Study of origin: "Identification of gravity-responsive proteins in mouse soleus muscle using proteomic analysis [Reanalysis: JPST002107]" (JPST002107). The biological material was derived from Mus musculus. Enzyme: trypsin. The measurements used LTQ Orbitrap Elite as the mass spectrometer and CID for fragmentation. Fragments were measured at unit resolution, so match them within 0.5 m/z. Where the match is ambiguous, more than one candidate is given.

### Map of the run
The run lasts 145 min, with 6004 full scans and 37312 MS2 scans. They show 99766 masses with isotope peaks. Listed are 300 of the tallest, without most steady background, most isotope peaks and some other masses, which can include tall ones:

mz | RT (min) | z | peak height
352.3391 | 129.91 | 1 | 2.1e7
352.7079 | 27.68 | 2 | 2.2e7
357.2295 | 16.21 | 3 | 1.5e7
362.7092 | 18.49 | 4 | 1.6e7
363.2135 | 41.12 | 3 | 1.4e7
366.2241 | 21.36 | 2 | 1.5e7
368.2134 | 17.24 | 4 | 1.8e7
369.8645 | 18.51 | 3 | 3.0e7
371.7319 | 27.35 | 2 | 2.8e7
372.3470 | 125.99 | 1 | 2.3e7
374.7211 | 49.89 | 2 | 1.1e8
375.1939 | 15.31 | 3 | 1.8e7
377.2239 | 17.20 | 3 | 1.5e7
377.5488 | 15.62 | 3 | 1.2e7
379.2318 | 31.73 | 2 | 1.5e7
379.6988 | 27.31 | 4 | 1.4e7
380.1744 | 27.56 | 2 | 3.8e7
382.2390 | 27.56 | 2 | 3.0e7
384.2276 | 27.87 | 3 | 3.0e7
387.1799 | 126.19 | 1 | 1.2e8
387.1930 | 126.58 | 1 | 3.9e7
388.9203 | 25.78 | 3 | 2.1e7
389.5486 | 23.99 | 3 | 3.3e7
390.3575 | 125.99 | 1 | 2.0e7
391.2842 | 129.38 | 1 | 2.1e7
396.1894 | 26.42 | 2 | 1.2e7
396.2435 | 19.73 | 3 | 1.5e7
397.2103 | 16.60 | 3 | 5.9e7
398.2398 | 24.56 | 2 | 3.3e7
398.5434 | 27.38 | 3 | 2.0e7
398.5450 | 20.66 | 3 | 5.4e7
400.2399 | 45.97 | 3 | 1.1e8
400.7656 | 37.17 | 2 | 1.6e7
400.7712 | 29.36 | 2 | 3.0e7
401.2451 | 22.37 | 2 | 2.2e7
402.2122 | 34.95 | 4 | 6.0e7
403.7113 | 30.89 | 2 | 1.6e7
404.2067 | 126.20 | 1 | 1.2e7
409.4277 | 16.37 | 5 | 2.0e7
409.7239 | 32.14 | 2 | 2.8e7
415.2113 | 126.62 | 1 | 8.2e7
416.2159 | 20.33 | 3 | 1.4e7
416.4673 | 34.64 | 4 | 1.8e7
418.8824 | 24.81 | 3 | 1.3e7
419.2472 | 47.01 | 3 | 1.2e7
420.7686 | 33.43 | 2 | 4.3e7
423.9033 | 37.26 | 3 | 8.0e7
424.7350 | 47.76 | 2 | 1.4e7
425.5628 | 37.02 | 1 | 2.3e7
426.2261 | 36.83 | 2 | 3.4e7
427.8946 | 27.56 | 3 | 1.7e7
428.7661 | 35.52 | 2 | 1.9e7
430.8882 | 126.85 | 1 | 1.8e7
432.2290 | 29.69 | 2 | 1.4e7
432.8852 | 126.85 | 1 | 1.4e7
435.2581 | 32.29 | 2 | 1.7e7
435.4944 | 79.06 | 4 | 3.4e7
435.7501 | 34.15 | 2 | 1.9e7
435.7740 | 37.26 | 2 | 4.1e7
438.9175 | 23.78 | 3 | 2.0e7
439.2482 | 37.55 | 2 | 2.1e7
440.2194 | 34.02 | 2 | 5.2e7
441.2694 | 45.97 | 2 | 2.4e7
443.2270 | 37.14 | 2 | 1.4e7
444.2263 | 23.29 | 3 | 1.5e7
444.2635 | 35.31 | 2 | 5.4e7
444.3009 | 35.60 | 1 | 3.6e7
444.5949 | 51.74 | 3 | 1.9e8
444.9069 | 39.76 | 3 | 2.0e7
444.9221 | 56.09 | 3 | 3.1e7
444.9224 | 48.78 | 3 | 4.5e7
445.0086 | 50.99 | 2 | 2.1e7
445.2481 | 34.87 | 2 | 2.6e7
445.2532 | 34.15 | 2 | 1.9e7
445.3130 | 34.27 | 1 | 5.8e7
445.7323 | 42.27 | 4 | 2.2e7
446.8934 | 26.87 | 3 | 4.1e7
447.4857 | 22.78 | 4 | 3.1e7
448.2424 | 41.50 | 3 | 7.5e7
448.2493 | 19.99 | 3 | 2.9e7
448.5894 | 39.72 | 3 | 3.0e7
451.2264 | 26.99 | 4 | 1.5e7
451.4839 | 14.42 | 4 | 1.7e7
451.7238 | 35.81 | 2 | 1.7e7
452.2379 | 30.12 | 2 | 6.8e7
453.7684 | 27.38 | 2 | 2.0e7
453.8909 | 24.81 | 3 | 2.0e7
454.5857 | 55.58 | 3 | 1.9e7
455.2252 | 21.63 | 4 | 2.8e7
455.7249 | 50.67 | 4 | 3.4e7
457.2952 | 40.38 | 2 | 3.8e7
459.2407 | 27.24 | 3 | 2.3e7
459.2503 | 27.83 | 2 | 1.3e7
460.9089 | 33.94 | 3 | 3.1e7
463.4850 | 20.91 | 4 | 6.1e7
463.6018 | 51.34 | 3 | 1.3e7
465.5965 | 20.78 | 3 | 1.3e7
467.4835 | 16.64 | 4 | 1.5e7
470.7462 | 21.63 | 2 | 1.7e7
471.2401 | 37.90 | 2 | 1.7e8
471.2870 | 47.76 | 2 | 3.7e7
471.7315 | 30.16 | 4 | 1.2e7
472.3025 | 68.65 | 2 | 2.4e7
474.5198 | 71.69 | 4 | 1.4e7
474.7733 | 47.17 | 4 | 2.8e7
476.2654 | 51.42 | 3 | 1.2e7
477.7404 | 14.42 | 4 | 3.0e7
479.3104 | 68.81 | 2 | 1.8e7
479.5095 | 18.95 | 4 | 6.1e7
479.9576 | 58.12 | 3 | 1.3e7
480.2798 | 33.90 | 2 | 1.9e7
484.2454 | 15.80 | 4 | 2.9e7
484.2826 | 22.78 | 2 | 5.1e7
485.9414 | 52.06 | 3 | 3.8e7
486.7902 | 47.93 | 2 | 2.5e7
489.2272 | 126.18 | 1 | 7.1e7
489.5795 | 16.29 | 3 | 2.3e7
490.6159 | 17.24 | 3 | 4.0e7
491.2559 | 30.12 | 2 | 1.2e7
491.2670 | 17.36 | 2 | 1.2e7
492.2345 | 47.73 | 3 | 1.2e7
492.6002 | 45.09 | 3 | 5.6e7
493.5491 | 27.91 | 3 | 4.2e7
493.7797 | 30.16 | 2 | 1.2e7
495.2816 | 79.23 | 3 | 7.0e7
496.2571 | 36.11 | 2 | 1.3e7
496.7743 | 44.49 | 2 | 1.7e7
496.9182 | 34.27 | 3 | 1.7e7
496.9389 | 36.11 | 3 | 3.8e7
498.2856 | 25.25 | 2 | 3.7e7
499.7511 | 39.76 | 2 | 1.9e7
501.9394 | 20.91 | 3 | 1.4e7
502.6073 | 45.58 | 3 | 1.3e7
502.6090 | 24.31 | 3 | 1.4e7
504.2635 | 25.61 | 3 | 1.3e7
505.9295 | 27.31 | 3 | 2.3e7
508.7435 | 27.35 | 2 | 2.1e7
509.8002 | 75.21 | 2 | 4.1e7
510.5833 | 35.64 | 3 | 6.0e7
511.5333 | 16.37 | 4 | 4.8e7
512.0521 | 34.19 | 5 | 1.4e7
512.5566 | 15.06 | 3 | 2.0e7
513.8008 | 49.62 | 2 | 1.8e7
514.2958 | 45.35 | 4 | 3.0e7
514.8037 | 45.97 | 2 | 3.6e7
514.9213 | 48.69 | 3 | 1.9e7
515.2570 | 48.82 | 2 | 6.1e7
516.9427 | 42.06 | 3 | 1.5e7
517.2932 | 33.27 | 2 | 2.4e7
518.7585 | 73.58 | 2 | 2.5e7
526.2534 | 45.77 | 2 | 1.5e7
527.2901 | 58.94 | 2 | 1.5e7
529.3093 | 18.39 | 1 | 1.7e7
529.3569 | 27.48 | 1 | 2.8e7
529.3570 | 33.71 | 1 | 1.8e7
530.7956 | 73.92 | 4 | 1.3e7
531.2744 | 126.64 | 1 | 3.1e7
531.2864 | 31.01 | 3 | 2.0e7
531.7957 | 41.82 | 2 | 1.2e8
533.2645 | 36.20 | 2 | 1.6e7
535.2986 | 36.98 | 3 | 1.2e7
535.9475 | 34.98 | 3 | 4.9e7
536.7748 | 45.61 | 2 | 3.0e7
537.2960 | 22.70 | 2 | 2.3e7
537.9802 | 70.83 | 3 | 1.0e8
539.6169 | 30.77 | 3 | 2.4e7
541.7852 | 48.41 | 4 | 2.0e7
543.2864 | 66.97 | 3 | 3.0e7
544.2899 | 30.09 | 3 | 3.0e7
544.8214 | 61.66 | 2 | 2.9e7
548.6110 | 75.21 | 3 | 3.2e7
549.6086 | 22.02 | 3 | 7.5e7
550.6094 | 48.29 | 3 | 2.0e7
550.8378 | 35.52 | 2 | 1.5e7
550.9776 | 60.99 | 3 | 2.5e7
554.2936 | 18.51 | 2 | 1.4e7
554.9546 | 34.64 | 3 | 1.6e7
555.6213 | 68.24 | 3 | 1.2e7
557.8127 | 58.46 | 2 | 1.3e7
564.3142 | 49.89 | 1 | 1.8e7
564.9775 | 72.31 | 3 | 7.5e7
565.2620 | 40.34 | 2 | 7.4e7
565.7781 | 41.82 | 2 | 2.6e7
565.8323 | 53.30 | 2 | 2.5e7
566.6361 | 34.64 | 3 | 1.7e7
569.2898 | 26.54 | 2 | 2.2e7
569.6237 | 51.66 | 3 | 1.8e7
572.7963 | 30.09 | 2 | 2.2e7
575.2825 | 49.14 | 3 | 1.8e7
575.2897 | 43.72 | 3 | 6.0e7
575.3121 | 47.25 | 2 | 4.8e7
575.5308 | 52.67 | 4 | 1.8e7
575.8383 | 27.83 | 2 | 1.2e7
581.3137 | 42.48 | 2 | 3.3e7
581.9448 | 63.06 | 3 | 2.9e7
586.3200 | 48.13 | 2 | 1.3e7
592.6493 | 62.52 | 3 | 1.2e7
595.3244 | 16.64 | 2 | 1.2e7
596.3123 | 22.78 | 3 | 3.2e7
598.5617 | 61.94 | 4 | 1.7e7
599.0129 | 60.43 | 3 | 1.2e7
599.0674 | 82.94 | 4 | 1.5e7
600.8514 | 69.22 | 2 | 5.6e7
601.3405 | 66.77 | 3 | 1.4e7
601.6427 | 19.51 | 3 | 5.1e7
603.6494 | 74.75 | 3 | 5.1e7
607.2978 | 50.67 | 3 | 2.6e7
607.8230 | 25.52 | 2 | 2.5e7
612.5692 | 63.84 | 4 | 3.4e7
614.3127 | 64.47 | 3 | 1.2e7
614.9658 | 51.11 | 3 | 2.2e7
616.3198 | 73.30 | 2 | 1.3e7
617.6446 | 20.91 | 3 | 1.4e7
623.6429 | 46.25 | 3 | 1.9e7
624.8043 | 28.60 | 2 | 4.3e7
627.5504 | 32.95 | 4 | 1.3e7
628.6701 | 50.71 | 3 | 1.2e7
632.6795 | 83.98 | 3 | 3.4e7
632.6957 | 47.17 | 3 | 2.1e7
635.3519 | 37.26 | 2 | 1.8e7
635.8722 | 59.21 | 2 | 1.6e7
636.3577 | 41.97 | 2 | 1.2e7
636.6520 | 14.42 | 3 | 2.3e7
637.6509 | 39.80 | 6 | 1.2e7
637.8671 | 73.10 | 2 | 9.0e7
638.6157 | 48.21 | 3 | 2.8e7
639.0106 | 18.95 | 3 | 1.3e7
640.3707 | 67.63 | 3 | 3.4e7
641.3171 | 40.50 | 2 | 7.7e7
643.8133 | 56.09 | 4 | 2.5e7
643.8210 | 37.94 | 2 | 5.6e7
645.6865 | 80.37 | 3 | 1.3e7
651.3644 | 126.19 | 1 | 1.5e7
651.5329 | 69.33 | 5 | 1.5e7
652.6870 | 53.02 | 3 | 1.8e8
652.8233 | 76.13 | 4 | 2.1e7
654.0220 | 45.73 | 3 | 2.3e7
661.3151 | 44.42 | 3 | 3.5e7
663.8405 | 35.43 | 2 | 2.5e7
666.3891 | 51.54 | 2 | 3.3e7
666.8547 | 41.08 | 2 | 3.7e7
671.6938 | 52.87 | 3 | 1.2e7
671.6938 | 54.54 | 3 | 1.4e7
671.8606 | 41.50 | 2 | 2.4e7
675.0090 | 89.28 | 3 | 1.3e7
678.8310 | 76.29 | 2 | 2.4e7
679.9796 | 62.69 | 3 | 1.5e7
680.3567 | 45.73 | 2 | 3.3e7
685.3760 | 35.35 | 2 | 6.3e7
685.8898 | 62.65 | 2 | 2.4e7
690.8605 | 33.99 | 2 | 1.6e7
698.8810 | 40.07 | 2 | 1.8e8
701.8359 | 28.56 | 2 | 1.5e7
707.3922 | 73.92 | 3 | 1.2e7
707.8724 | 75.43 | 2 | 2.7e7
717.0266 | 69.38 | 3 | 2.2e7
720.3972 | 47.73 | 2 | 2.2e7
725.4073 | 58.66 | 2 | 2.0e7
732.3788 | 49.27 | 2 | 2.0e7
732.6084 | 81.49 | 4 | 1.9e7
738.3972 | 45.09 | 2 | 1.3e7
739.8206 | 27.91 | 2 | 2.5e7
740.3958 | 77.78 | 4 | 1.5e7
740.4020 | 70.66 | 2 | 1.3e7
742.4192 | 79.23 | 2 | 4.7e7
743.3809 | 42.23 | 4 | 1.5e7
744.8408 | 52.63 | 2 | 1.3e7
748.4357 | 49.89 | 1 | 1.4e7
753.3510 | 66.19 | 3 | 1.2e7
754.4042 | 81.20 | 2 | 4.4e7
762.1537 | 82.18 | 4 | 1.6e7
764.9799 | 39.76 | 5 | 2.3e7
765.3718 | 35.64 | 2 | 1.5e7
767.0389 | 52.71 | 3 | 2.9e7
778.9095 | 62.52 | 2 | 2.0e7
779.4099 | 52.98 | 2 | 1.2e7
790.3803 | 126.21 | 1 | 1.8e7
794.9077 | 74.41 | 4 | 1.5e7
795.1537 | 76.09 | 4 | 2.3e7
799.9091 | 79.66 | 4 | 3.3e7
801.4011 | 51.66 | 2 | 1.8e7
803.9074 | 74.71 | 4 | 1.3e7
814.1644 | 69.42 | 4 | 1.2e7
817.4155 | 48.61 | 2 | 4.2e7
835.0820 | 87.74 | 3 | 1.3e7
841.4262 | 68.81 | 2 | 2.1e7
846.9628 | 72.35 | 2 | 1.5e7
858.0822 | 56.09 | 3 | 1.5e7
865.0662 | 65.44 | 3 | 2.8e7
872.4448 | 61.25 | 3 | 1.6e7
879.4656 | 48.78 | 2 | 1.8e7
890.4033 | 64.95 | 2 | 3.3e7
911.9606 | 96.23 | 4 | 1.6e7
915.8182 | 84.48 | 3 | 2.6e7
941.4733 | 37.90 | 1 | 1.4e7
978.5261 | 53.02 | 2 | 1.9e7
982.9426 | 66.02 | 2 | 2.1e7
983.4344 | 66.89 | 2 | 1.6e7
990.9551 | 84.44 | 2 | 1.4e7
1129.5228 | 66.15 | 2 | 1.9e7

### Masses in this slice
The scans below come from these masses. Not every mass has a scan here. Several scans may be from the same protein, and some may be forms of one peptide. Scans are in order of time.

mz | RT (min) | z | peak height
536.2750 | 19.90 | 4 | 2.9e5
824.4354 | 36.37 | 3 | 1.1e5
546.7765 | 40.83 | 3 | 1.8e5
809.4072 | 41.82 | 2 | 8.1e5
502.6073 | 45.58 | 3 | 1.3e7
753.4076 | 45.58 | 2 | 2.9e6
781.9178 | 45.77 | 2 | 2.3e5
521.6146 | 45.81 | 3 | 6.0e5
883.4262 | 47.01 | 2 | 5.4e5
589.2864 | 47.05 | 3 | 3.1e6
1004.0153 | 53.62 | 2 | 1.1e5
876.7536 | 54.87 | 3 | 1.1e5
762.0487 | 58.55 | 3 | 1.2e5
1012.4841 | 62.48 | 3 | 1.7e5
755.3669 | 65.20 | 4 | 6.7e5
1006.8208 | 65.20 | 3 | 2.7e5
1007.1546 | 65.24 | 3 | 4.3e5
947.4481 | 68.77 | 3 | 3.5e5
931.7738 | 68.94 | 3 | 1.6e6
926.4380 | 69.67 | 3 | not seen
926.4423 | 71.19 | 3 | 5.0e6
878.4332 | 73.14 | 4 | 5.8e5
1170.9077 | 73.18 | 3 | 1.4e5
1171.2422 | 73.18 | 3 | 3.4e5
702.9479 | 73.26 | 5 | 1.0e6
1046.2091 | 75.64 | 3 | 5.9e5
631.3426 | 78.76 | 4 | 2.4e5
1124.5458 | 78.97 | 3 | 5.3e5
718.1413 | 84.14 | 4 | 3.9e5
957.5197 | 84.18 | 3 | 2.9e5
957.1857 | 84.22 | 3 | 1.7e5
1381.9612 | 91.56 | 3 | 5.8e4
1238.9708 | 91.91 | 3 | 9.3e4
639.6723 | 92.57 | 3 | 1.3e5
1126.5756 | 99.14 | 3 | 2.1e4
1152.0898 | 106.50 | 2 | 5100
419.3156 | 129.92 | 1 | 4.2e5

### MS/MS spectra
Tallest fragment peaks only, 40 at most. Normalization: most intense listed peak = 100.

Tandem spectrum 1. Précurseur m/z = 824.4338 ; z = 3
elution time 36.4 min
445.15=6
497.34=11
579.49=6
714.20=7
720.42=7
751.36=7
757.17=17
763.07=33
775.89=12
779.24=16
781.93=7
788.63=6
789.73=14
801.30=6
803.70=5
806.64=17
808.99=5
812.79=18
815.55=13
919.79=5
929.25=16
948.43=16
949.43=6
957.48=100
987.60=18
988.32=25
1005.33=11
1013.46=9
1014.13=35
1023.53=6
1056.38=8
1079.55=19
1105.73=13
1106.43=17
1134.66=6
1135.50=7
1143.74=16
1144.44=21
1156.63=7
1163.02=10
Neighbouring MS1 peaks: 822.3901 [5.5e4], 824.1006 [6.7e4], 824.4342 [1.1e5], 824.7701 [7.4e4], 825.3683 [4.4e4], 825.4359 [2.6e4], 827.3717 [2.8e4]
Peptide: AIEMLGGELGSKKPVHPN[+0.9840]DHVNK
Estimated probability: 0.30
Alternatives: AIEMLGGELGSKKPVHPNDHVN[+0.9840]K (0.20); AIEMLGGELGSKKPVHPNDHVNK picked at isotope +1 (0.20)
From: Fumarate hydratase, mitochondrial (Fh, P97807), if the peptide is right
Peak annotations for the leading candidate: b4 445.15, y4 497.34, y10²⁺ 579.49, y21³⁺ 763.07, b22³⁺ 775.89, y14²⁺ 779.24, b8 801.30, b16-H2O²⁺ 815.55, y17²⁺ 929.25, y18²⁺ 957.48, b19²⁺ 988.32, y19²⁺ 1014.13, y20²⁺ 1079.55, b21²⁺ 1106.43, y21²⁺ 1144.44, b22²⁺ 1163.02

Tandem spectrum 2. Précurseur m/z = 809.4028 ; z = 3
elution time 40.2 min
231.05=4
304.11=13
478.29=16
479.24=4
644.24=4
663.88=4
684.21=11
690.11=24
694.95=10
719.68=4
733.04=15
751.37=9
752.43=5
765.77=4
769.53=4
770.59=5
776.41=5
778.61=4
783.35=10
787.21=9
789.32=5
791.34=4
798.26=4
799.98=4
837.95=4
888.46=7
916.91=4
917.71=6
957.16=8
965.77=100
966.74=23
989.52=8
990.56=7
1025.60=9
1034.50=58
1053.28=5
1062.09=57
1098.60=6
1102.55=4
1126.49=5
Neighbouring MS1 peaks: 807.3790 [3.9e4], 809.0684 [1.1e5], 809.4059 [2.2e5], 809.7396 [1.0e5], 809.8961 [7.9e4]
Peptide: VMKHPTDLDASKITHGQFDER picked at isotope +1
Estimated probability: 0.85
From: Creatine kinase S-type, mitochondrial (Ckmt2, Q6P8J7)
Peak annotations: b2 231.05, y2 304.11, b4-H2O 478.29, y17³⁺ 644.24, y18³⁺ 690.11, y12²⁺ 694.95, y6 751.37, b14²⁺ 769.53, b7-H2O 791.34, y14-H2O²⁺ 799.98, b15²⁺ 837.95, y7 888.46, y16²⁺ 916.91, y17²⁺ 965.77, y8 989.52, y9 1102.55

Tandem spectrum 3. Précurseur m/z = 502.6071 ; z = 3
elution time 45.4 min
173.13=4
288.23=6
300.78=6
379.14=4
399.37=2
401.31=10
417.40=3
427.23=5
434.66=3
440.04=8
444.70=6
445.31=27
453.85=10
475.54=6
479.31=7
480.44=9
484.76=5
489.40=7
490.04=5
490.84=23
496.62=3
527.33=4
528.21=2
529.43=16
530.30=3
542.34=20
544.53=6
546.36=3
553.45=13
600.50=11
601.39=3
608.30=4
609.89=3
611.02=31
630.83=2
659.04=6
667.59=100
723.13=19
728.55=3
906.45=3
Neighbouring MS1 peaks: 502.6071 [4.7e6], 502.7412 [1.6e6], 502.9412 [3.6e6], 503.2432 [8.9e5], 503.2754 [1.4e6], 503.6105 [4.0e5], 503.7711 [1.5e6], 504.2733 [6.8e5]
Peptide: ATIERDGYAQILR
Estimated probability: 0.99
From: Aconitate hydratase, mitochondrial (Aco2, Q99KI0)
Peak annotations: b2 173.13, y2 288.23, y5²⁺ 300.78, y3 401.31, b8²⁺ 453.85, b9-H2O²⁺ 480.44, b9²⁺ 489.40, y4 529.43, y4 isotope 530.30, y9²⁺ 546.36, b10²⁺ or b5-H2O 553.45, y5 600.50, y5 isotope 601.39, b11²⁺ 609.89, y10²⁺ 611.02, y11²⁺ 667.59, b8 906.45

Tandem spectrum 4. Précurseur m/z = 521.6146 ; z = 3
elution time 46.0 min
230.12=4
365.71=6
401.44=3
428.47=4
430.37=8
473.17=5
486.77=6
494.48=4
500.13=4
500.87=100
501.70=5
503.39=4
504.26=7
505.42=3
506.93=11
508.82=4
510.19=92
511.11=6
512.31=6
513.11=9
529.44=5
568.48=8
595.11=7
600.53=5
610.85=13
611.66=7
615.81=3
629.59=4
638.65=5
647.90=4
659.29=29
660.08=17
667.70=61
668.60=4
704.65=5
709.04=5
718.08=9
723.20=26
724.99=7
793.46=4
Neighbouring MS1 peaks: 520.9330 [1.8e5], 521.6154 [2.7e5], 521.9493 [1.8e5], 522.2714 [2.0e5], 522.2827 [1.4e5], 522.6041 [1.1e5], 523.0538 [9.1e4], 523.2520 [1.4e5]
Compared with scan 3, the neutral mass is about 57.02 Da heavier. Shared peaks include scan 3's y4, y5, y10²⁺ and y11²⁺. Shifted by that mass: that scan's b2 to 230.12.
Peptide: [+57.0215]-ATIERDGYAQILR
Estimated probability: 0.85
From: Aconitate hydratase, mitochondrial (Aco2, Q99KI0)
Peak annotations: b2 230.12, y4 529.44, y5 600.53, y10²⁺ 610.85, y11²⁺ 667.70, y12²⁺ 718.08

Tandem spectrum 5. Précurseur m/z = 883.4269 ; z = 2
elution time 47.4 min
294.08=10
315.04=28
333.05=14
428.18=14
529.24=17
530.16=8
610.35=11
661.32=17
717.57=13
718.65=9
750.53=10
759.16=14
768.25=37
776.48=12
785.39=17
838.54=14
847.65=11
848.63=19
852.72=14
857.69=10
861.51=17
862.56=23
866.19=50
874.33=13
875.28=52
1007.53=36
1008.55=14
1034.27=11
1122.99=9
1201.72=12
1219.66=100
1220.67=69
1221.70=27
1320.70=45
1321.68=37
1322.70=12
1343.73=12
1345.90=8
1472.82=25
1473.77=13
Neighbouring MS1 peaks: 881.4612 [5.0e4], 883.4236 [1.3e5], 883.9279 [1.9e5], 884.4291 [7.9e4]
Peptide: C[+57.0215]ATITPDEARVEEFK
Estimated probability: 0.99
From: Isocitrate dehydrogenase [NADP], mitochondrial (Idh2, P54071)
Peak annotations: y2 294.08, b3-H2O 315.04, b3 333.05, b4-H2O 428.18, b5-H2O 529.24, b5-H2O isotope 530.16, y10²⁺ 610.35, y11²⁺ 661.32, y12²⁺ 717.57, y13-H2O²⁺ or b7 759.16, y13²⁺ 768.25, y7-NH3 861.51, parent-H2O²⁺ 874.33, parent-NH3²⁺ 875.28, y8 1007.53, y8 isotope 1008.55, y10 1219.66, y10 isotope 1220.67, y11 1320.70, y11 isotope 1321.68, b12 1343.73, b13 1472.82, b13 isotope 1473.77

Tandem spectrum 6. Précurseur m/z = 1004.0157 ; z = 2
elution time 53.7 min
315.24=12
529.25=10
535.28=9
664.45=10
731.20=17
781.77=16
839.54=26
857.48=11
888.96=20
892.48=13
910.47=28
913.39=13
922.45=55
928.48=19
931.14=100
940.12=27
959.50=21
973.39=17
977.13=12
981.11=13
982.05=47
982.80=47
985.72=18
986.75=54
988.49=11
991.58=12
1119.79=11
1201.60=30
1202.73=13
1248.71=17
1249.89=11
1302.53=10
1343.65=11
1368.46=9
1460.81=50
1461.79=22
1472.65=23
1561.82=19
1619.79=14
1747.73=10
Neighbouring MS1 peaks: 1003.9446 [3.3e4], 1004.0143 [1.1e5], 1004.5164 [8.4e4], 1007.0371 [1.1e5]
Relative to scan 5, the neutral mass is about 241.18 Da heavier. Recurring here: scan 5's b12 and b13. Moved by the same mass, divided by the ion's charge: that scan's y2 to 535.28 (y4 here), y8 to 1248.71 (y10 here), y10 to 1460.81 (y12 here), y10²⁺ to 731.20 (y12²⁺ here), y11 to 1561.82 (y13 here).
Peptide: C[+57.0215]ATITPDEARVEEFKLK
Estimated probability: 0.99
From: Isocitrate dehydrogenase [NADP], mitochondrial (Idh2, P54071)
Peak annotations: b3-H2O 315.24, b5-H2O 529.25, y4 535.28, y5 664.45, y12²⁺ 731.20, y13²⁺ 781.77, y15²⁺ 888.96, y7 892.48, b16²⁺ 931.14, b9 959.50, y9 1119.79, y10 1248.71, y10 isotope 1249.89, b12 1343.65, y12 1460.81, y12 isotope 1461.79, b13 1472.65, y13 1561.82, b14 1619.79, b15 1747.73

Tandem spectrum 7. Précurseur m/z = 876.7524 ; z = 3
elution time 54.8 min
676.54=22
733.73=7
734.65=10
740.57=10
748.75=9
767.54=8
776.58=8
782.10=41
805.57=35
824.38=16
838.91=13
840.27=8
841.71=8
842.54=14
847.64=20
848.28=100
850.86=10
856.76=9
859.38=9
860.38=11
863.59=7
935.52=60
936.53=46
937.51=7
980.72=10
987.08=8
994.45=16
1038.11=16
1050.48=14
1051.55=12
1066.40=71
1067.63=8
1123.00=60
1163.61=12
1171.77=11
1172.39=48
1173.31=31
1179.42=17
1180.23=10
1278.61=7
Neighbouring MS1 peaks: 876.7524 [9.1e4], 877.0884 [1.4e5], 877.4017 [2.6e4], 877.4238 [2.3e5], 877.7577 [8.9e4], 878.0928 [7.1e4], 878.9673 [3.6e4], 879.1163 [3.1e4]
Peptide: WVVIGDENYGEGSSREH[+57.0215]AALEPR
Estimated probability: 0.15
Alternatives: WVVIGDENYGE[+57.0215]GSSREHAALEPR (0.05); WVVIGDENYGEGSSRE[+57.0215]HAALEPR (0.05); WVVIGDE[+57.0215]NYGEGSSREHAALEPR (0.05)
Same sequence; the site is what is uncertain.
From: Aconitate hydratase, mitochondrial (Aco2, Q99KI0), if the peptide is right
Peak annotations for the leading candidate: y13²⁺ or y20³⁺ 748.75, y21³⁺ 782.10, b17²⁺ 987.08, y19²⁺ 1066.40, y20²⁺ 1123.00, y21²⁺ 1172.39, b21²⁺ 1179.42

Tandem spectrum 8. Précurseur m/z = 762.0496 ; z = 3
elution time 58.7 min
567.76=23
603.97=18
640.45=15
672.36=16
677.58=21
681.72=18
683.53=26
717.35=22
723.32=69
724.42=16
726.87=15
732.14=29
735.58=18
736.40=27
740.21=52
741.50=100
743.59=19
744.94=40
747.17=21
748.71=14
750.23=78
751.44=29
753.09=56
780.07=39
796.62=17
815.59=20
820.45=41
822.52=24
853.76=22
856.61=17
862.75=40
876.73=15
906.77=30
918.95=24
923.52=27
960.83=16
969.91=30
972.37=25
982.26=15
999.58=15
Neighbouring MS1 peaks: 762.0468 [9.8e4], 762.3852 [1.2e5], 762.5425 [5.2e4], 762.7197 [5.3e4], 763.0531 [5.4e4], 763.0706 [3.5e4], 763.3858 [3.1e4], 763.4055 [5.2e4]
Peptide: FAQTLEK[+57.0215]VC[+57.0215]VQTVESGAMTK
Estimated probability: 0.20
Alternatives: FAQTLE[+57.0215]KVC[+57.0215]VQTVESGAMTK (0.10)
Same sequence; the site is what is uncertain.
From: Isocitrate dehydrogenase [NADP], mitochondrial (Idh2, P54071), if the peptide is right
Peak annotations for the leading candidate: b6-H2O or b11-H2O²⁺ 672.36, b11²⁺ 681.72, y7 723.32, y7 isotope 724.42, b12²⁺ 732.14, y8 822.52, y15²⁺ 862.75, y16²⁺ 918.95, y9 923.52

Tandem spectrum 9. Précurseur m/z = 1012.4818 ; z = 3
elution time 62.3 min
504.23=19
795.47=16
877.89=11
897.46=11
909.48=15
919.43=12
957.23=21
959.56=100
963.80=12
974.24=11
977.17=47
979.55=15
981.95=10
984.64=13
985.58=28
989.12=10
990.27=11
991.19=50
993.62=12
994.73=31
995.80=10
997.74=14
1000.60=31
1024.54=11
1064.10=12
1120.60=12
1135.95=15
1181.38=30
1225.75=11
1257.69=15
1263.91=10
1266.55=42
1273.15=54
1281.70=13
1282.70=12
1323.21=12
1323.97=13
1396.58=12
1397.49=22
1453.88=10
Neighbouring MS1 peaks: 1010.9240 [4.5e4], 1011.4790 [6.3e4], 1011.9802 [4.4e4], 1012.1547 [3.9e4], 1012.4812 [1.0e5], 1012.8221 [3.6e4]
Peptide: NKM[+15.9949]TPSGYTLDQC[+57.0215]IQ[+0.9840]TGVDNPGHPFIK
Estimated probability: 0.35
Alternatives: NKM[+15.9949]TPSGYTLDQ[+0.9840]C[+57.0215]IQTGVDNPGHPFIK (0.35); N[+0.9840]KM[+15.9949]TPSGYTLDQC[+57.0215]IQTGVDNPGHPFIK (0.10)
Same sequence; the site is what is uncertain.
From: Creatine kinase S-type, mitochondrial (Ckmt2, Q6P8J7), if the peptide is right
Peak annotations for the leading candidate: y4 504.23, y7 795.47, b15²⁺ 877.89, y16-H2O²⁺ 897.46, y8 909.48, b16-H2O²⁺ 919.43, b17²⁺ 957.23, y17²⁺ or b26³⁺ 963.80, b18-H2O²⁺ 997.74, y9 1024.54, b19²⁺ 1064.10, y21²⁺ 1181.38, b23-H2O²⁺ 1257.69, b23²⁺ 1266.55, y23²⁺ 1273.15, y12 1281.70, y12 isotope 1282.70, y24²⁺ 1323.97, y25²⁺ 1397.49

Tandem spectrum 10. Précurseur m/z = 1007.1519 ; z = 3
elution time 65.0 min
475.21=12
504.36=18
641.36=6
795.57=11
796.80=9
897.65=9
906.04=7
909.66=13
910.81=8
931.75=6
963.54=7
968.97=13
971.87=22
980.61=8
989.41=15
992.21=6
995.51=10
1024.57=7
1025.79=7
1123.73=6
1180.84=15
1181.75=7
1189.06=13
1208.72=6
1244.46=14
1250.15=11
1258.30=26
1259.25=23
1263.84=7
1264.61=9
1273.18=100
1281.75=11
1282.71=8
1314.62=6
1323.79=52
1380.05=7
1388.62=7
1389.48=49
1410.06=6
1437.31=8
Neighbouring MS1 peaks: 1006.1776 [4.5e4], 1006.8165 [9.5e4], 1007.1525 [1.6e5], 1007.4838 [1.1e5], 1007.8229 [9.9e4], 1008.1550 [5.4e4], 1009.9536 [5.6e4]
Peptide: NKMTPSGYTLDQ[+0.9840]C[+57.0215]IQTGVDNPGHPFIK
Estimated probability: 0.30
Alternatives: NKMTPSGYTLDQC[+57.0215]IQTGVDNPGHPFIK picked at isotope +1 (0.25); NKMTPSGYTLDQC[+57.0215]IQ[+0.9840]TGVDNPGHPFIK (0.25); NKMTPSGYTLDQC[+57.0215]IQTGVDN[+0.9840]PGHPFIK (0.10)
From: Creatine kinase S-type, mitochondrial (Ckmt2, Q6P8J7)
Peak annotations for the leading candidate: b4 475.21, y4 504.36, y7 795.57, y16-H2O²⁺ 897.65, y8 909.66, y8 isotope 910.81, b9 980.61, b18-H2O²⁺ 989.41, y9 1024.57, y10 1123.73, y11 1180.84, y11 isotope 1181.75, b11 1208.72, y12-H2O 1263.84, y23²⁺ 1273.18, y12 1281.75, y12 isotope 1282.71, y24²⁺ 1323.79, y25²⁺ 1389.48, y13 1410.06, b26²⁺ 1437.31

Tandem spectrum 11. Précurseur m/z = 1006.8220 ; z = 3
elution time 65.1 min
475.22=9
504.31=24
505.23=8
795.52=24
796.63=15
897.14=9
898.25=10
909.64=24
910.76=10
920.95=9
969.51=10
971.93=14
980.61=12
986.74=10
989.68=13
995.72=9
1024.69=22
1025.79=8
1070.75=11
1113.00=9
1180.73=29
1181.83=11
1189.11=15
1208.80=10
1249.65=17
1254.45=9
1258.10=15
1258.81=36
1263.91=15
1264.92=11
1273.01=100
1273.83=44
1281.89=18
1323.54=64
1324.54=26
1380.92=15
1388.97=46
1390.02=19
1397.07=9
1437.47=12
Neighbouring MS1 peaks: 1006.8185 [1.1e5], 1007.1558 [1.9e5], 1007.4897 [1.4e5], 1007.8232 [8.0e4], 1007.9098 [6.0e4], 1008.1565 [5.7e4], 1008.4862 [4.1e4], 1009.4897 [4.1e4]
Peptide: NKMTPSGYTLDQC[+57.0215]IQTGVDNPGHPFIK
Estimated probability: 0.99
From: Creatine kinase S-type, mitochondrial (Ckmt2, Q6P8J7)
Peak annotations: b4 475.22, y4 504.31, y4 isotope 505.23, y7 795.52, y7 isotope 796.63, y16-H2O²⁺ 897.14, y8 909.64, y8 isotope 910.76, b9 980.61, y9 1024.69, y9 isotope 1025.79, y19²⁺ 1070.75, b20²⁺ 1113.00, b11 1208.80, b23²⁺ 1258.10, y23-H2O²⁺ or y12-H2O 1263.91, y23²⁺ 1273.01, y12 1281.89, y24²⁺ 1323.54, y25²⁺ 1388.97

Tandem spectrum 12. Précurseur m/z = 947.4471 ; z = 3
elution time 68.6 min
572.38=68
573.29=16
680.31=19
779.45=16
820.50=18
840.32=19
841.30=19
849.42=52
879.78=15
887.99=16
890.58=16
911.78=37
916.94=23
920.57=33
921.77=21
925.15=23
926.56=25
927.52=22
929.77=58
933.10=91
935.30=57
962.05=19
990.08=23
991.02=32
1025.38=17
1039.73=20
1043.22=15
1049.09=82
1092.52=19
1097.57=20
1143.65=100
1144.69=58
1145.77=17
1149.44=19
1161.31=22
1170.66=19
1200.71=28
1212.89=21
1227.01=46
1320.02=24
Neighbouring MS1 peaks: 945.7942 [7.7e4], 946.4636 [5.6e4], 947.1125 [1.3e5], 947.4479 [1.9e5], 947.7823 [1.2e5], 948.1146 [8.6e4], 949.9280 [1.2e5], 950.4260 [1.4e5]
Peptide: GSNTC[+57.0215]ELVFEDC[+57.0215]K[+58.0055]VPAANVLSQESK
Estimated probability: 0.30
From: Isovaleryl-CoA dehydrogenase, mitochondrial (Ivd, Q9JHI5), if the peptide is right
Peak annotations: y11²⁺ 572.38, b14-H2O²⁺ 840.32, b14²⁺ 849.42, y16²⁺ 916.94, y11 1143.65, y11 isotope 1144.69, y20²⁺ 1161.31

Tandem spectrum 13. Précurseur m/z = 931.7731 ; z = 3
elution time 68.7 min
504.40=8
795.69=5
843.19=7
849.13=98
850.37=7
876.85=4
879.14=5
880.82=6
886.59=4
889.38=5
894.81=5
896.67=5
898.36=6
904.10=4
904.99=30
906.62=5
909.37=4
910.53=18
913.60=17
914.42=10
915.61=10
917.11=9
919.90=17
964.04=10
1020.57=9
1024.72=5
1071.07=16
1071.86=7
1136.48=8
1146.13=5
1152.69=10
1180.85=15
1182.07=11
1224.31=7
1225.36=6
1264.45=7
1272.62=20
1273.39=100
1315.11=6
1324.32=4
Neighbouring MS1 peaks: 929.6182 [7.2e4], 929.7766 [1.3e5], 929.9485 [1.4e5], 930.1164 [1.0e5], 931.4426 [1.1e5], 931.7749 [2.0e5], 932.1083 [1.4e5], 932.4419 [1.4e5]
Relative to scan 11, the neutral mass is about 225.15 Da lighter. Shared peaks include scan 11's y4, y7, y19²⁺ and y23²⁺.
Peptide: M[+15.9949]TPSGYTLDQC[+57.0215]IQTGVDN[+0.9840]PGHPFIK
Estimated probability: 0.50
Alternatives: M[+15.9949]TPSGYTLDQ[+0.9840]C[+57.0215]IQTGVDNPGHPFIK (0.15); M[+15.9949]TPSGYTLDQC[+57.0215]IQ[+0.9840]TGVDNPGHPFIK (0.15)
Same sequence; the site is what is uncertain.
From: Creatine kinase S-type, mitochondrial (Ckmt2, Q6P8J7), if the peptide is right
Peak annotations for the leading candidate: y4 504.40, y7 795.69, y23³⁺ 849.13, y16²⁺ 906.62, y8 910.53, y17²⁺ 964.04, y18²⁺ 1020.57, y19²⁺ 1071.07, b21-H2O²⁺ 1136.48, y20²⁺ 1152.69, y23²⁺ 1273.39

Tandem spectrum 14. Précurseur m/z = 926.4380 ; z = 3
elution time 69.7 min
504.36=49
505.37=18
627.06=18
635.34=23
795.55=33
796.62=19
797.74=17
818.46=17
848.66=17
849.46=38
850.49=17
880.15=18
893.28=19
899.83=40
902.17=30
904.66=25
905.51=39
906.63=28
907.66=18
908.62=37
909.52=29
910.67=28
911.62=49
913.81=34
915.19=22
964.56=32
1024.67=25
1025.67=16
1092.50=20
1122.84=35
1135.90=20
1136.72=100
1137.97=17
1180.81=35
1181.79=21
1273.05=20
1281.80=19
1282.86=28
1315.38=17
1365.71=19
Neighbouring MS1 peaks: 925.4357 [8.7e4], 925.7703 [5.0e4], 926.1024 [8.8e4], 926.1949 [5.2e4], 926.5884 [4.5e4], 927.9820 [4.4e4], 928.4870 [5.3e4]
Peptide: MTPSGYTLDQC[+57.0215]IQTGVDN[+0.9840]PGHPFIK
Estimated probability: 0.30
Alternatives: MTPSGYTLDQC[+57.0215]IQ[+0.9840]TGVDNPGHPFIK (0.20); MTPSGYTLDQ[+0.9840]C[+57.0215]IQTGVDNPGHPFIK (0.20); MTPSGYTLDQC[+57.0215]IQTGVDNPGHPFIK picked at isotope +1 (0.05)
From: Creatine kinase S-type, mitochondrial (Ckmt2, Q6P8J7), if the peptide is right
Peak annotations for the leading candidate: y4 504.36, y4 isotope 505.37, y7 795.55, y7 isotope 796.62, b15-H2O²⁺ 818.46, y23³⁺ 849.46, b21²⁺ 1137.97, y12 1282.86

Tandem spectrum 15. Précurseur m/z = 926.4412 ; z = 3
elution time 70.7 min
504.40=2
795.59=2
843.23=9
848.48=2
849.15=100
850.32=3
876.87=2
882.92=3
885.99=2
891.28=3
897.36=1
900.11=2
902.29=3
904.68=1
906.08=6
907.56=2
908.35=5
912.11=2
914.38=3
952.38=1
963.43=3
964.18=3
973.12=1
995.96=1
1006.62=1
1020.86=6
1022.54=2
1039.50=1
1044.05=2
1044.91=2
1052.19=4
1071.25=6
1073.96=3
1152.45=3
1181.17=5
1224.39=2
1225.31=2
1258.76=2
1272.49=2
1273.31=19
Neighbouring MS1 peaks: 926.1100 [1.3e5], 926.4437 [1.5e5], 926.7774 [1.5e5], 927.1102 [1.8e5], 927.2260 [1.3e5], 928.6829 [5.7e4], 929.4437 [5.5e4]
Peptide: MTPSGYTLDQC[+57.0215]IQTGVDNPGHPFIK picked at isotope +1
Estimated probability: 0.40
Alternatives: MTPSGYTLDQ[+0.9840]C[+57.0215]IQTGVDNPGHPFIK (0.15); MTPSGYTLDQC[+57.0215]IQ[+0.9840]TGVDNPGHPFIK (0.15); MTPSGYTLDQC[+57.0215]IQTGVDN[+0.9840]PGHPFIK (0.10)
From: Creatine kinase S-type, mitochondrial (Ckmt2, Q6P8J7)
Peak annotations for the leading candidate: y23-NH3³⁺ or y23-H2O³⁺ 843.23, y23³⁺ 849.15, y16²⁺ 906.08, y17²⁺ 963.43, y20²⁺ 1152.45, y22²⁺ 1224.39

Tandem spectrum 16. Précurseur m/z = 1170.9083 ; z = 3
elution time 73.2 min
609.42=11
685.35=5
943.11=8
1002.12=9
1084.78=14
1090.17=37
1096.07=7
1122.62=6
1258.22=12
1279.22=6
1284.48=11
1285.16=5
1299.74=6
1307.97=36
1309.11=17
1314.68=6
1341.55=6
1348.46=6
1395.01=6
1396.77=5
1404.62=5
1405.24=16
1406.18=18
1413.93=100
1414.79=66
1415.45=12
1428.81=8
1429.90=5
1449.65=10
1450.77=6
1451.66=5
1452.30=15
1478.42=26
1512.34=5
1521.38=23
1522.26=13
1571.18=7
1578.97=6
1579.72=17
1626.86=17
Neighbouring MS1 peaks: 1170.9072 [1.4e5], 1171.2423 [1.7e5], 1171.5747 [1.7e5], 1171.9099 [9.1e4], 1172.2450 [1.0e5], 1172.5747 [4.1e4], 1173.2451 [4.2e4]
Peptide: LLQDSGAPDGTLNIIHGQHDAVNFIC[+57.0215]DHPDIK
Estimated probability: 0.90
From: Methylmalonate-semialdehyde/malonate-semialdehyde dehydrogenase [acylating], mitochondrial (Aldh6a1, Q9EQ20)
Peak annotations: y5 609.42, b7 685.35, y25³⁺ 943.11, y17²⁺ 1002.12, b30³⁺ 1084.78, y22²⁺ 1279.22, y23²⁺ 1307.97, y25²⁺ 1413.93, y12 1428.81, y12 isotope 1429.90, y26²⁺ 1449.65, y28²⁺ 1521.38, y29²⁺ 1578.97

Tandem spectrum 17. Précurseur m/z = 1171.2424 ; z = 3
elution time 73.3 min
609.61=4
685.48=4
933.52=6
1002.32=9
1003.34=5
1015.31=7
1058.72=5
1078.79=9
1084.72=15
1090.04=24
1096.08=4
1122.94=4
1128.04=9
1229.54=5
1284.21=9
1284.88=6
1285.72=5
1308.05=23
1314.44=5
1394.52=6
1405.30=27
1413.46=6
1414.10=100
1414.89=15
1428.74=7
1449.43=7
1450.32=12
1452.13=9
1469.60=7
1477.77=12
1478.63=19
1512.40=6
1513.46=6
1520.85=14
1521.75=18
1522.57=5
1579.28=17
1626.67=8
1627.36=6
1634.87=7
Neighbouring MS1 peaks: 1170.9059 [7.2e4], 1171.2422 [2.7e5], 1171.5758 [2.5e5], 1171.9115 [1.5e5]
Peptide: LLQDSGAPDGTLN[+0.9840]IIHGQHDAVNFIC[+57.0215]DHPDIK
Estimated probability: 0.45
Alternatives: LLQDSGAPDGTLNIIHGQ[+0.9840]HDAVNFIC[+57.0215]DHPDIK (0.25); LLQDSGAPDGTLNIIHGQHDAVN[+0.9840]FIC[+57.0215]DHPDIK (0.10)
Same sequence; the site is what is uncertain.
From: Methylmalonate-semialdehyde/malonate-semialdehyde dehydrogenase [acylating], mitochondrial (Aldh6a1, Q9EQ20), if the peptide is right
Peak annotations for the leading candidate: b7 685.48, y16²⁺ 933.52, y17²⁺ 1002.32, y18²⁺ 1058.72, y30-H2O³⁺ 1090.04, y30³⁺ 1096.08, y23²⁺ 1308.05, y25-H2O²⁺ 1405.30, y25²⁺ 1414.10, y12 1428.74, b27²⁺ 1452.13, y27²⁺ 1478.63, b28²⁺ 1520.85, y28²⁺ 1521.75, y29²⁺ 1579.28, b30²⁺ 1626.67

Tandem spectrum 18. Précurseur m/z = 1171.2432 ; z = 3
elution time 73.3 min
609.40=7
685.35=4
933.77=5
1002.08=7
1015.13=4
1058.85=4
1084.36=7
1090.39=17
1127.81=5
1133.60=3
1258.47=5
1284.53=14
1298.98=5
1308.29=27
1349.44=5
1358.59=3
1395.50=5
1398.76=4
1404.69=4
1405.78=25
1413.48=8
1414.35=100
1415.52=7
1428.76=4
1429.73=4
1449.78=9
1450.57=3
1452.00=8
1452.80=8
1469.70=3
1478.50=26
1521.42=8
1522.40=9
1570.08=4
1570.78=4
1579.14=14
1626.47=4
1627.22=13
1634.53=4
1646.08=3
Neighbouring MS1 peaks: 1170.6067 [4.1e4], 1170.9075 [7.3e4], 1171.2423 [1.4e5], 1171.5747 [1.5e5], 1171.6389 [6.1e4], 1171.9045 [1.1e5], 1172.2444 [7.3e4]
Peptide: LLQDSGAPDGTLNIIHGQHDAVN[+0.9840]FIC[+57.0215]DHPDIK
Estimated probability: 0.45
Alternatives: LLQDSGAPDGTLNIIHGQ[+0.9840]HDAVNFIC[+57.0215]DHPDIK (0.20); LLQDSGAPDGTLN[+0.9840]IIHGQHDAVNFIC[+57.0215]DHPDIK (0.10); LLQDSGAPDGTLNIIHGQHDAVNFIC[+57.0215]DHPDIK picked at isotope +1 (0.05)
From: Methylmalonate-semialdehyde/malonate-semialdehyde dehydrogenase [acylating], mitochondrial (Aldh6a1, Q9EQ20), if the peptide is right
Peak annotations for the leading candidate: y5 609.40, b7 685.35, y18²⁺ 1058.85, y23²⁺ 1308.29, y11 1358.59, y25²⁺ 1414.35, y26²⁺ 1449.78, y27²⁺ 1478.50, y29²⁺ 1579.14, b30²⁺ 1627.22

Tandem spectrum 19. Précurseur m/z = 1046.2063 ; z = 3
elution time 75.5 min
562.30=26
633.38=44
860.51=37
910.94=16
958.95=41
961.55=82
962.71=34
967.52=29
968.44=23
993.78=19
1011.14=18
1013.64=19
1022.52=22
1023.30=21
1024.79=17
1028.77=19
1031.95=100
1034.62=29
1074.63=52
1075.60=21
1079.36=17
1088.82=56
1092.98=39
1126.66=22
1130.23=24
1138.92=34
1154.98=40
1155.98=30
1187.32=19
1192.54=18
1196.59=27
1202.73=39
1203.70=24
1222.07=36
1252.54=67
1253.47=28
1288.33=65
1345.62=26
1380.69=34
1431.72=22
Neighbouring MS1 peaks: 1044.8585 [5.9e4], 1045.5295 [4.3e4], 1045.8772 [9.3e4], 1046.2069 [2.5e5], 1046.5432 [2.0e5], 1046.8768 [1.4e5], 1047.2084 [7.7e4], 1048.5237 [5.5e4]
Peptide: LDKFAAEHTIFASNTSSLQ[+0.9840]ITNIANATTR
Estimated probability: 0.60
Alternatives: LDKFAAEHTIFASN[+0.9840]TSSLQITNIANATTR (0.20)
Same sequence; the site is what is uncertain.
From: Hydroxyacyl-coenzyme A dehydrogenase, mitochondrial (Hadh, Q61425), if the peptide is right
Peak annotations for the leading candidate: y5 562.30, y6 633.38, y8 860.51, b17²⁺ 910.94, y9 961.55, y9 isotope 962.71, b18²⁺ 967.52, b9 1013.64, b19²⁺ 1031.95, y10 1074.63, y10 isotope 1075.60, b20²⁺ 1088.82, b10 1126.66, b21-H2O²⁺ 1130.23, b21²⁺ 1138.92, b22-H2O²⁺ 1187.32, b22²⁺ 1196.59, y11 1203.70, b23²⁺ 1252.54, b24²⁺ 1288.33, b25²⁺ 1345.62, b26²⁺ 1380.69, b13 1431.72

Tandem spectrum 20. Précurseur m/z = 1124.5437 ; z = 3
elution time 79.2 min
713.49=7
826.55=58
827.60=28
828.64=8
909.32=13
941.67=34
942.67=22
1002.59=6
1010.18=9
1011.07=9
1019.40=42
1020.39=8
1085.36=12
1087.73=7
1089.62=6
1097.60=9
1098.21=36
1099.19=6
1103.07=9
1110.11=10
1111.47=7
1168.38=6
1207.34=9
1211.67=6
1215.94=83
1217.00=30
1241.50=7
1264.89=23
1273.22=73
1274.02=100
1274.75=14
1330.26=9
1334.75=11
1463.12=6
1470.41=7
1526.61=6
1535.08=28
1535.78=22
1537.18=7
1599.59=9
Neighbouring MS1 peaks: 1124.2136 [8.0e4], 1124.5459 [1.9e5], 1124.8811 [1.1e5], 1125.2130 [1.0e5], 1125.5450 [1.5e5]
Peptide: IGIFSEN[+0.9840]EEVTDRAYTGREFDDLPLAEQR
Estimated probability: 0.30
Alternatives: IGIFSENEEVTDRAYTGREFDDLPLAEQR picked at isotope +1 (0.05)
From: Sarcoplasmic/endoplasmic reticulum calcium ATPase 1 (Atp2a1, Q8R429), if the peptide is right
Peak annotations for the leading candidate: y6 713.49, y7 826.55, y7 isotope 827.60, y23³⁺ 909.32, y8 941.67, b9-H2O 1002.59, y17-H2O²⁺ 1010.18, y17²⁺ 1019.40, b19²⁺ 1085.36, b21-H2O²⁺ 1207.34, b21²⁺ 1215.94, y21²⁺ 1241.50, b22²⁺ 1274.02, b23²⁺ 1330.26, b27²⁺ 1535.08, b28²⁺ 1599.59

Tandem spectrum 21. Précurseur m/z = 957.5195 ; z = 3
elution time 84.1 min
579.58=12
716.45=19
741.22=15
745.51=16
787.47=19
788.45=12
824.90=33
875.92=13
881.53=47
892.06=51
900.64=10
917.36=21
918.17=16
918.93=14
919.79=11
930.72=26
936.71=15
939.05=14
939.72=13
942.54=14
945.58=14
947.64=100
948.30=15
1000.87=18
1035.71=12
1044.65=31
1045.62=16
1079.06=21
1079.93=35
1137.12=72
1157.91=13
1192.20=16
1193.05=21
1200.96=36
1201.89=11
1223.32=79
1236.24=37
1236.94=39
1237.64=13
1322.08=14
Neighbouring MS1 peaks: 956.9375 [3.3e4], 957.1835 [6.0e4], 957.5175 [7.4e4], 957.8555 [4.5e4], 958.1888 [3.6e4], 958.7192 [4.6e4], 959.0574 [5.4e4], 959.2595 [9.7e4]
Peptide: DLGLAQDSATSTKTPILLGSLAHQIYR picked at isotope +1
Estimated probability: 0.85
From: 3-hydroxyisobutyrate dehydrogenase, mitochondrial (Hibadh, Q99L13)
Peak annotations: y10²⁺ or y4 579.58, y5 716.45, y13²⁺ 741.22, y6 787.47, y6 isotope 788.45, y23³⁺ 824.90, y25³⁺ 881.53, y7 900.64, y19²⁺ 1035.71, y9 1044.65, y9 isotope 1045.62, y20²⁺ 1079.06, y10 1157.91, y22²⁺ 1200.96, y23²⁺ 1236.24

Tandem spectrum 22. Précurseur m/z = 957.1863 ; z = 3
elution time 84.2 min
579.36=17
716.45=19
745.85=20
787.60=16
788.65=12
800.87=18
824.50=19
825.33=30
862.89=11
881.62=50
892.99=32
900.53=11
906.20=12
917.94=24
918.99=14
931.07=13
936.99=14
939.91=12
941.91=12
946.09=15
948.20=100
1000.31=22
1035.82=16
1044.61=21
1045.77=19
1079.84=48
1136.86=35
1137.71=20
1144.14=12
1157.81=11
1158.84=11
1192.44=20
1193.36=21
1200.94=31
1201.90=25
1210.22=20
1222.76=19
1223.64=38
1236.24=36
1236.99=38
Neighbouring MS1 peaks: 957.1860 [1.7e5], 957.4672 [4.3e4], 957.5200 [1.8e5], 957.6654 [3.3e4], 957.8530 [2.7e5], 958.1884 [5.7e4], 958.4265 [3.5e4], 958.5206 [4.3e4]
Peptide: DLGLAQDSATSTKTPILLGSLAHQIYR
Estimated probability: 0.99
From: 3-hydroxyisobutyrate dehydrogenase, mitochondrial (Hibadh, Q99L13)
Peak annotations: y4 579.36, y5 716.45, y6 787.60, b16²⁺ or y22³⁺ 800.87, y25³⁺ 881.62, y7 900.53, y16²⁺ 906.20, b19²⁺ 941.91, y18²⁺ 1000.31, y19²⁺ 1035.82, y9 1044.61, y21²⁺ 1136.86, y10 1157.81, y22²⁺ 1200.94, b24²⁺ 1210.22, y23²⁺ 1236.24

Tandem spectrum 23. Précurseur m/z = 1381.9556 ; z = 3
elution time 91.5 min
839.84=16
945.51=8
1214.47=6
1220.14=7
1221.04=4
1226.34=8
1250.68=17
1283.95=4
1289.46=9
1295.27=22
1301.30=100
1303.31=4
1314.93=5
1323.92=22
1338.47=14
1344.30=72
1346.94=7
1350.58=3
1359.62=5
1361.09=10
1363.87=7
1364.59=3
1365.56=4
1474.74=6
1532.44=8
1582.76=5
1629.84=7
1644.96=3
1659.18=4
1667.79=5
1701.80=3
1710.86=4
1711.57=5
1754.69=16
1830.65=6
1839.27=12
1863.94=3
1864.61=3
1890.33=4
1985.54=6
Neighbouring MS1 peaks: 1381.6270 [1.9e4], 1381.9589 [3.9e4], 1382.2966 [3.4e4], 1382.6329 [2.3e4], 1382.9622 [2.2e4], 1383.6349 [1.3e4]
Peptide: [+43.0058]-AEPQPASSGLTDETAFSC[+57.0215]C[+57.0215]SDPDPSTKDFLLQQTMLR
Estimated probability: 0.30
From: Lactoylglutathione lyase (Glo1, Q9CPU0), if the peptide is right
Peak annotations: y14²⁺ 839.84, y16²⁺ 945.51, y35-H2O³⁺ or y35-NH3³⁺ 1295.27, y35³⁺ 1301.30, y22²⁺ 1323.92, y36³⁺ 1344.30, y28-H2O²⁺ 1629.84, y30-H2O²⁺ 1701.80, y30²⁺ 1710.86, y31²⁺ 1754.69, b36²⁺ 1985.54

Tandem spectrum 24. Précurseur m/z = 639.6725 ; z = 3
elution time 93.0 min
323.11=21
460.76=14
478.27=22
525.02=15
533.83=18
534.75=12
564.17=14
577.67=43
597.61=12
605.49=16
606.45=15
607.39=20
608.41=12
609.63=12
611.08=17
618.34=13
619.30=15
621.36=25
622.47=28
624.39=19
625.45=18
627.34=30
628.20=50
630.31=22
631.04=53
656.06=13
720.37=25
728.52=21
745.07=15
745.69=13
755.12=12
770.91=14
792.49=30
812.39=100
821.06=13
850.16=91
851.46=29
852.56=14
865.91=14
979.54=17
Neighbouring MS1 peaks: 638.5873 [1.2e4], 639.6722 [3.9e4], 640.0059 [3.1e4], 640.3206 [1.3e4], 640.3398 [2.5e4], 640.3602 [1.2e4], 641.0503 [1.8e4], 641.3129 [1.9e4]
Peptide: VLEAEVLALKMAEESER
Estimated probability: 0.90
From: Merlin (Nf2, P46662)
Peak annotations: b10-H2O²⁺ 525.02, b10²⁺ 533.83, y6 720.37, b14-H2O²⁺ 755.12, y7 851.46, y7 isotope 852.56, y8 979.54

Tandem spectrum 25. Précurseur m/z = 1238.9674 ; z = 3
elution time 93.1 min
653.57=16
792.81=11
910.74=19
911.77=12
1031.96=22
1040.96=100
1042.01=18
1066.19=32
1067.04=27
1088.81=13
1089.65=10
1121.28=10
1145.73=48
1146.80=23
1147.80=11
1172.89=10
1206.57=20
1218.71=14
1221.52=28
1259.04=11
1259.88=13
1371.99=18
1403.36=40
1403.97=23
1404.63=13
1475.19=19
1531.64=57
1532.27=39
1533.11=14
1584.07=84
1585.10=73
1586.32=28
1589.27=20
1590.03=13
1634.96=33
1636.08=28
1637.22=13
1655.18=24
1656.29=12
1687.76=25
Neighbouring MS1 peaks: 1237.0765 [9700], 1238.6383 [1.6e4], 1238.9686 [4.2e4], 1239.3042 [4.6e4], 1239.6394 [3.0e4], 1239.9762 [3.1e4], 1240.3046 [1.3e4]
Peptide: no confident match

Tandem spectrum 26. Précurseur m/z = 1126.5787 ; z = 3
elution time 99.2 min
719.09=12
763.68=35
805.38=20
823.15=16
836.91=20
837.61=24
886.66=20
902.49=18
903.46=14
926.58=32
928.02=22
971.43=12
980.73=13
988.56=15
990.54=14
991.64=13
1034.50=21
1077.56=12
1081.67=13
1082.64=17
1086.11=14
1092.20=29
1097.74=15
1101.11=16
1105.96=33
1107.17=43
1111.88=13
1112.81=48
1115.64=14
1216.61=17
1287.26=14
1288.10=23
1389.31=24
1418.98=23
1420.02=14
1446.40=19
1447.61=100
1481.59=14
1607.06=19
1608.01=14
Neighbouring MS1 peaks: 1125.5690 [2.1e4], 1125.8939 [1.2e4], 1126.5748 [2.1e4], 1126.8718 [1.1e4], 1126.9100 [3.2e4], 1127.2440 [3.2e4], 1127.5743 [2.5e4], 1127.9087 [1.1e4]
Peptide: NFTGRNDANPETHAFVTSPEIVTALAIAGTLK with a sodium ion in place of a proton (+21.982 Da) (unlocalised)
Estimated probability: 0.40
From: Aconitate hydratase, mitochondrial (Aco2, Q99KI0), if the peptide is right
Peak annotations: b14²⁺ 763.68, b7 805.38, b15²⁺ 836.91, b16²⁺ 886.66, b26³⁺ or y18²⁺ 926.58, b17-H2O²⁺ 928.02, b18²⁺ 980.73, b9 990.54, y21²⁺ 1081.67, b11 1216.61, y25²⁺ 1287.26, y14 1418.98, y14 isotope 1420.02, y16 1607.06, y16 isotope 1608.01

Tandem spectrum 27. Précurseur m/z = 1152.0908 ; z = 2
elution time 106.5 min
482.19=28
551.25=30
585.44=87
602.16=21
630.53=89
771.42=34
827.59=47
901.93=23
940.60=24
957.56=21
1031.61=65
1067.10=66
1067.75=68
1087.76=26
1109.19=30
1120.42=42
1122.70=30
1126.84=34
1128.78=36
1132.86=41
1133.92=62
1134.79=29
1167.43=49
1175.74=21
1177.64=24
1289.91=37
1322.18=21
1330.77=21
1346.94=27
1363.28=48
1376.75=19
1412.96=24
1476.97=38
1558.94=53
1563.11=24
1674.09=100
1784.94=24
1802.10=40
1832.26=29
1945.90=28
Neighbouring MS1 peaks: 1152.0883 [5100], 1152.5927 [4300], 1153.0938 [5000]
Peptide: GLAFIQDPDGYWIEILNPNK
Estimated probability: 0.99
From: Lactoylglutathione lyase (Glo1, Q9CPU0)
Peak annotations: y5 585.44, b6 630.53, y7 827.59, y15²⁺ 901.93, b9-NH3 or y8 940.60, b9 957.56, y17²⁺ 1031.61, y18²⁺ 1067.10, y9 1126.84, b11 1177.64, y10 1289.91, y11 1346.94, b13 1476.97, y13 1558.94, y14 1674.09, y15-NH3 1784.94, y15 1802.10, b16 1832.26, b17 1945.90

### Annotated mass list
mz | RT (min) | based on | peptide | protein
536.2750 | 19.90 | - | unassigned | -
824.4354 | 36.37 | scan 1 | AIEMLGGELGSKKPVHPN[+0.9840]DHVNK (only a guess) | Fh, if the peptide is right
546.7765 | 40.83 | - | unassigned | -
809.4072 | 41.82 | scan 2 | VMKHPTDLDASKITHGQFDER picked at isotope +1 | Ckmt2
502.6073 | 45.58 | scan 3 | ATIERDGYAQILR | Aco2
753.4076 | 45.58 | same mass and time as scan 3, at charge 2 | ATIERDGYAQILR | Aco2
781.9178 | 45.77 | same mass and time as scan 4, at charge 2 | [+57.0215]-ATIERDGYAQILR | Aco2
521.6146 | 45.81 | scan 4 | [+57.0215]-ATIERDGYAQILR | Aco2
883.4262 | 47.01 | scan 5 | C[+57.0215]ATITPDEARVEEFK | Idh2
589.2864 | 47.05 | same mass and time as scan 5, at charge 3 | C[+57.0215]ATITPDEARVEEFK | Idh2
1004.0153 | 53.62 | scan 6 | C[+57.0215]ATITPDEARVEEFKLK | Idh2
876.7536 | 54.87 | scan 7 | WVVIGDENYGEGSSREH[+57.0215]AALEPR (only a guess) | Aco2, if the peptide is right
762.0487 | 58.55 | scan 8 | FAQTLEK[+57.0215]VC[+57.0215]VQTVESGAMTK (only a guess) | Idh2, if the peptide is right
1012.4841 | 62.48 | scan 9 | NKM[+15.9949]TPSGYTLDQC[+57.0215]IQ[+0.9840]TGVDNPGHPFIK (only a guess) | Ckmt2, if the peptide is right
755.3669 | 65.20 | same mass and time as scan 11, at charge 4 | NKMTPSGYTLDQC[+57.0215]IQTGVDNPGHPFIK | Ckmt2
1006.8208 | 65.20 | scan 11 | NKMTPSGYTLDQC[+57.0215]IQTGVDNPGHPFIK | Ckmt2
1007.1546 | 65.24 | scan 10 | NKMTPSGYTLDQ[+0.9840]C[+57.0215]IQTGVDNPGHPFIK (modification uncertain) | Ckmt2
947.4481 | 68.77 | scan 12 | GSNTC[+57.0215]ELVFEDC[+57.0215]K[+58.0055]VPAANVLSQESK (only a guess) | Ivd, if the peptide is right
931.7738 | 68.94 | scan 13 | M[+15.9949]TPSGYTLDQC[+57.0215]IQTGVDN[+0.9840]PGHPFIK (uncertain) | Ckmt2, if the peptide is right
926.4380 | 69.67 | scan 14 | MTPSGYTLDQC[+57.0215]IQTGVDN[+0.9840]PGHPFIK (only a guess) | Ckmt2, if the peptide is right
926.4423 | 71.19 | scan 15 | MTPSGYTLDQC[+57.0215]IQTGVDNPGHPFIK picked at isotope +1 (modification uncertain) | Ckmt2
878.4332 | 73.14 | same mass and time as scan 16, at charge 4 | LLQDSGAPDGTLNIIHGQHDAVNFIC[+57.0215]DHPDIK | Aldh6a1
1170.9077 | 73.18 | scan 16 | LLQDSGAPDGTLNIIHGQHDAVNFIC[+57.0215]DHPDIK | Aldh6a1
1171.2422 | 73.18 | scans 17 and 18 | LLQDSGAPDGTLN[+0.9840]IIHGQHDAVNFIC[+57.0215]DHPDIK (only a guess) | Aldh6a1, if the peptide is right
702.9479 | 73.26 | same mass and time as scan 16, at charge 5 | LLQDSGAPDGTLNIIHGQHDAVNFIC[+57.0215]DHPDIK | Aldh6a1
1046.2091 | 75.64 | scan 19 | LDKFAAEHTIFASNTSSLQ[+0.9840]ITNIANATTR (uncertain) | Hadh, if the peptide is right
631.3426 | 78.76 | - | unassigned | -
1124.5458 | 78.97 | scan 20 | IGIFSEN[+0.9840]EEVTDRAYTGREFDDLPLAEQR (only a guess) | Atp2a1, if the peptide is right
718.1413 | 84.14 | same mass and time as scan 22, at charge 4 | DLGLAQDSATSTKTPILLGSLAHQIYR | Hibadh
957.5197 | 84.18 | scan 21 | DLGLAQDSATSTKTPILLGSLAHQIYR picked at isotope +1 | Hibadh
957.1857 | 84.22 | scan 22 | DLGLAQDSATSTKTPILLGSLAHQIYR | Hibadh
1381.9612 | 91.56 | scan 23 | [+43.0058]-AEPQPASSGLTDETAFSC[+57.0215]C[+57.0215]SDPDPSTKDFLLQQTMLR (only a guess) | Glo1, if the peptide is right
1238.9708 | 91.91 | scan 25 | unassigned | -
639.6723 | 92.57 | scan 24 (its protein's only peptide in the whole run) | VLEAEVLALKMAEESER | Nf2 (rests on one peptide)
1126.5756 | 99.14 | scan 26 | NFTGRNDANPETHAFVTSPEIVTALAIAGTLK plus a sodium ion in place of a proton (+21.982 Da), site not determined (only a guess) | Aco2, if the peptide is right
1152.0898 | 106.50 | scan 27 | GLAFIQDPDGYWIEILNPNK | Glo1
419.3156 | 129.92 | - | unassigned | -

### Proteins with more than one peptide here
- Scans 2, 10, 11 and 15: 3 peptides of Creatine kinase S-type, mitochondrial (Ckmt2, Q6P8J7). These scans cover residues 78-104 and 138-158 of its 419 residues. Scans 9, 13 and 14 may belong here too.
- Scans 5 and 6: 2 peptides of Isocitrate dehydrogenase [NADP], mitochondrial (Idh2, P54071). These scans cover residues 113-129 of its 452 residues. Scan 8 may belong here too.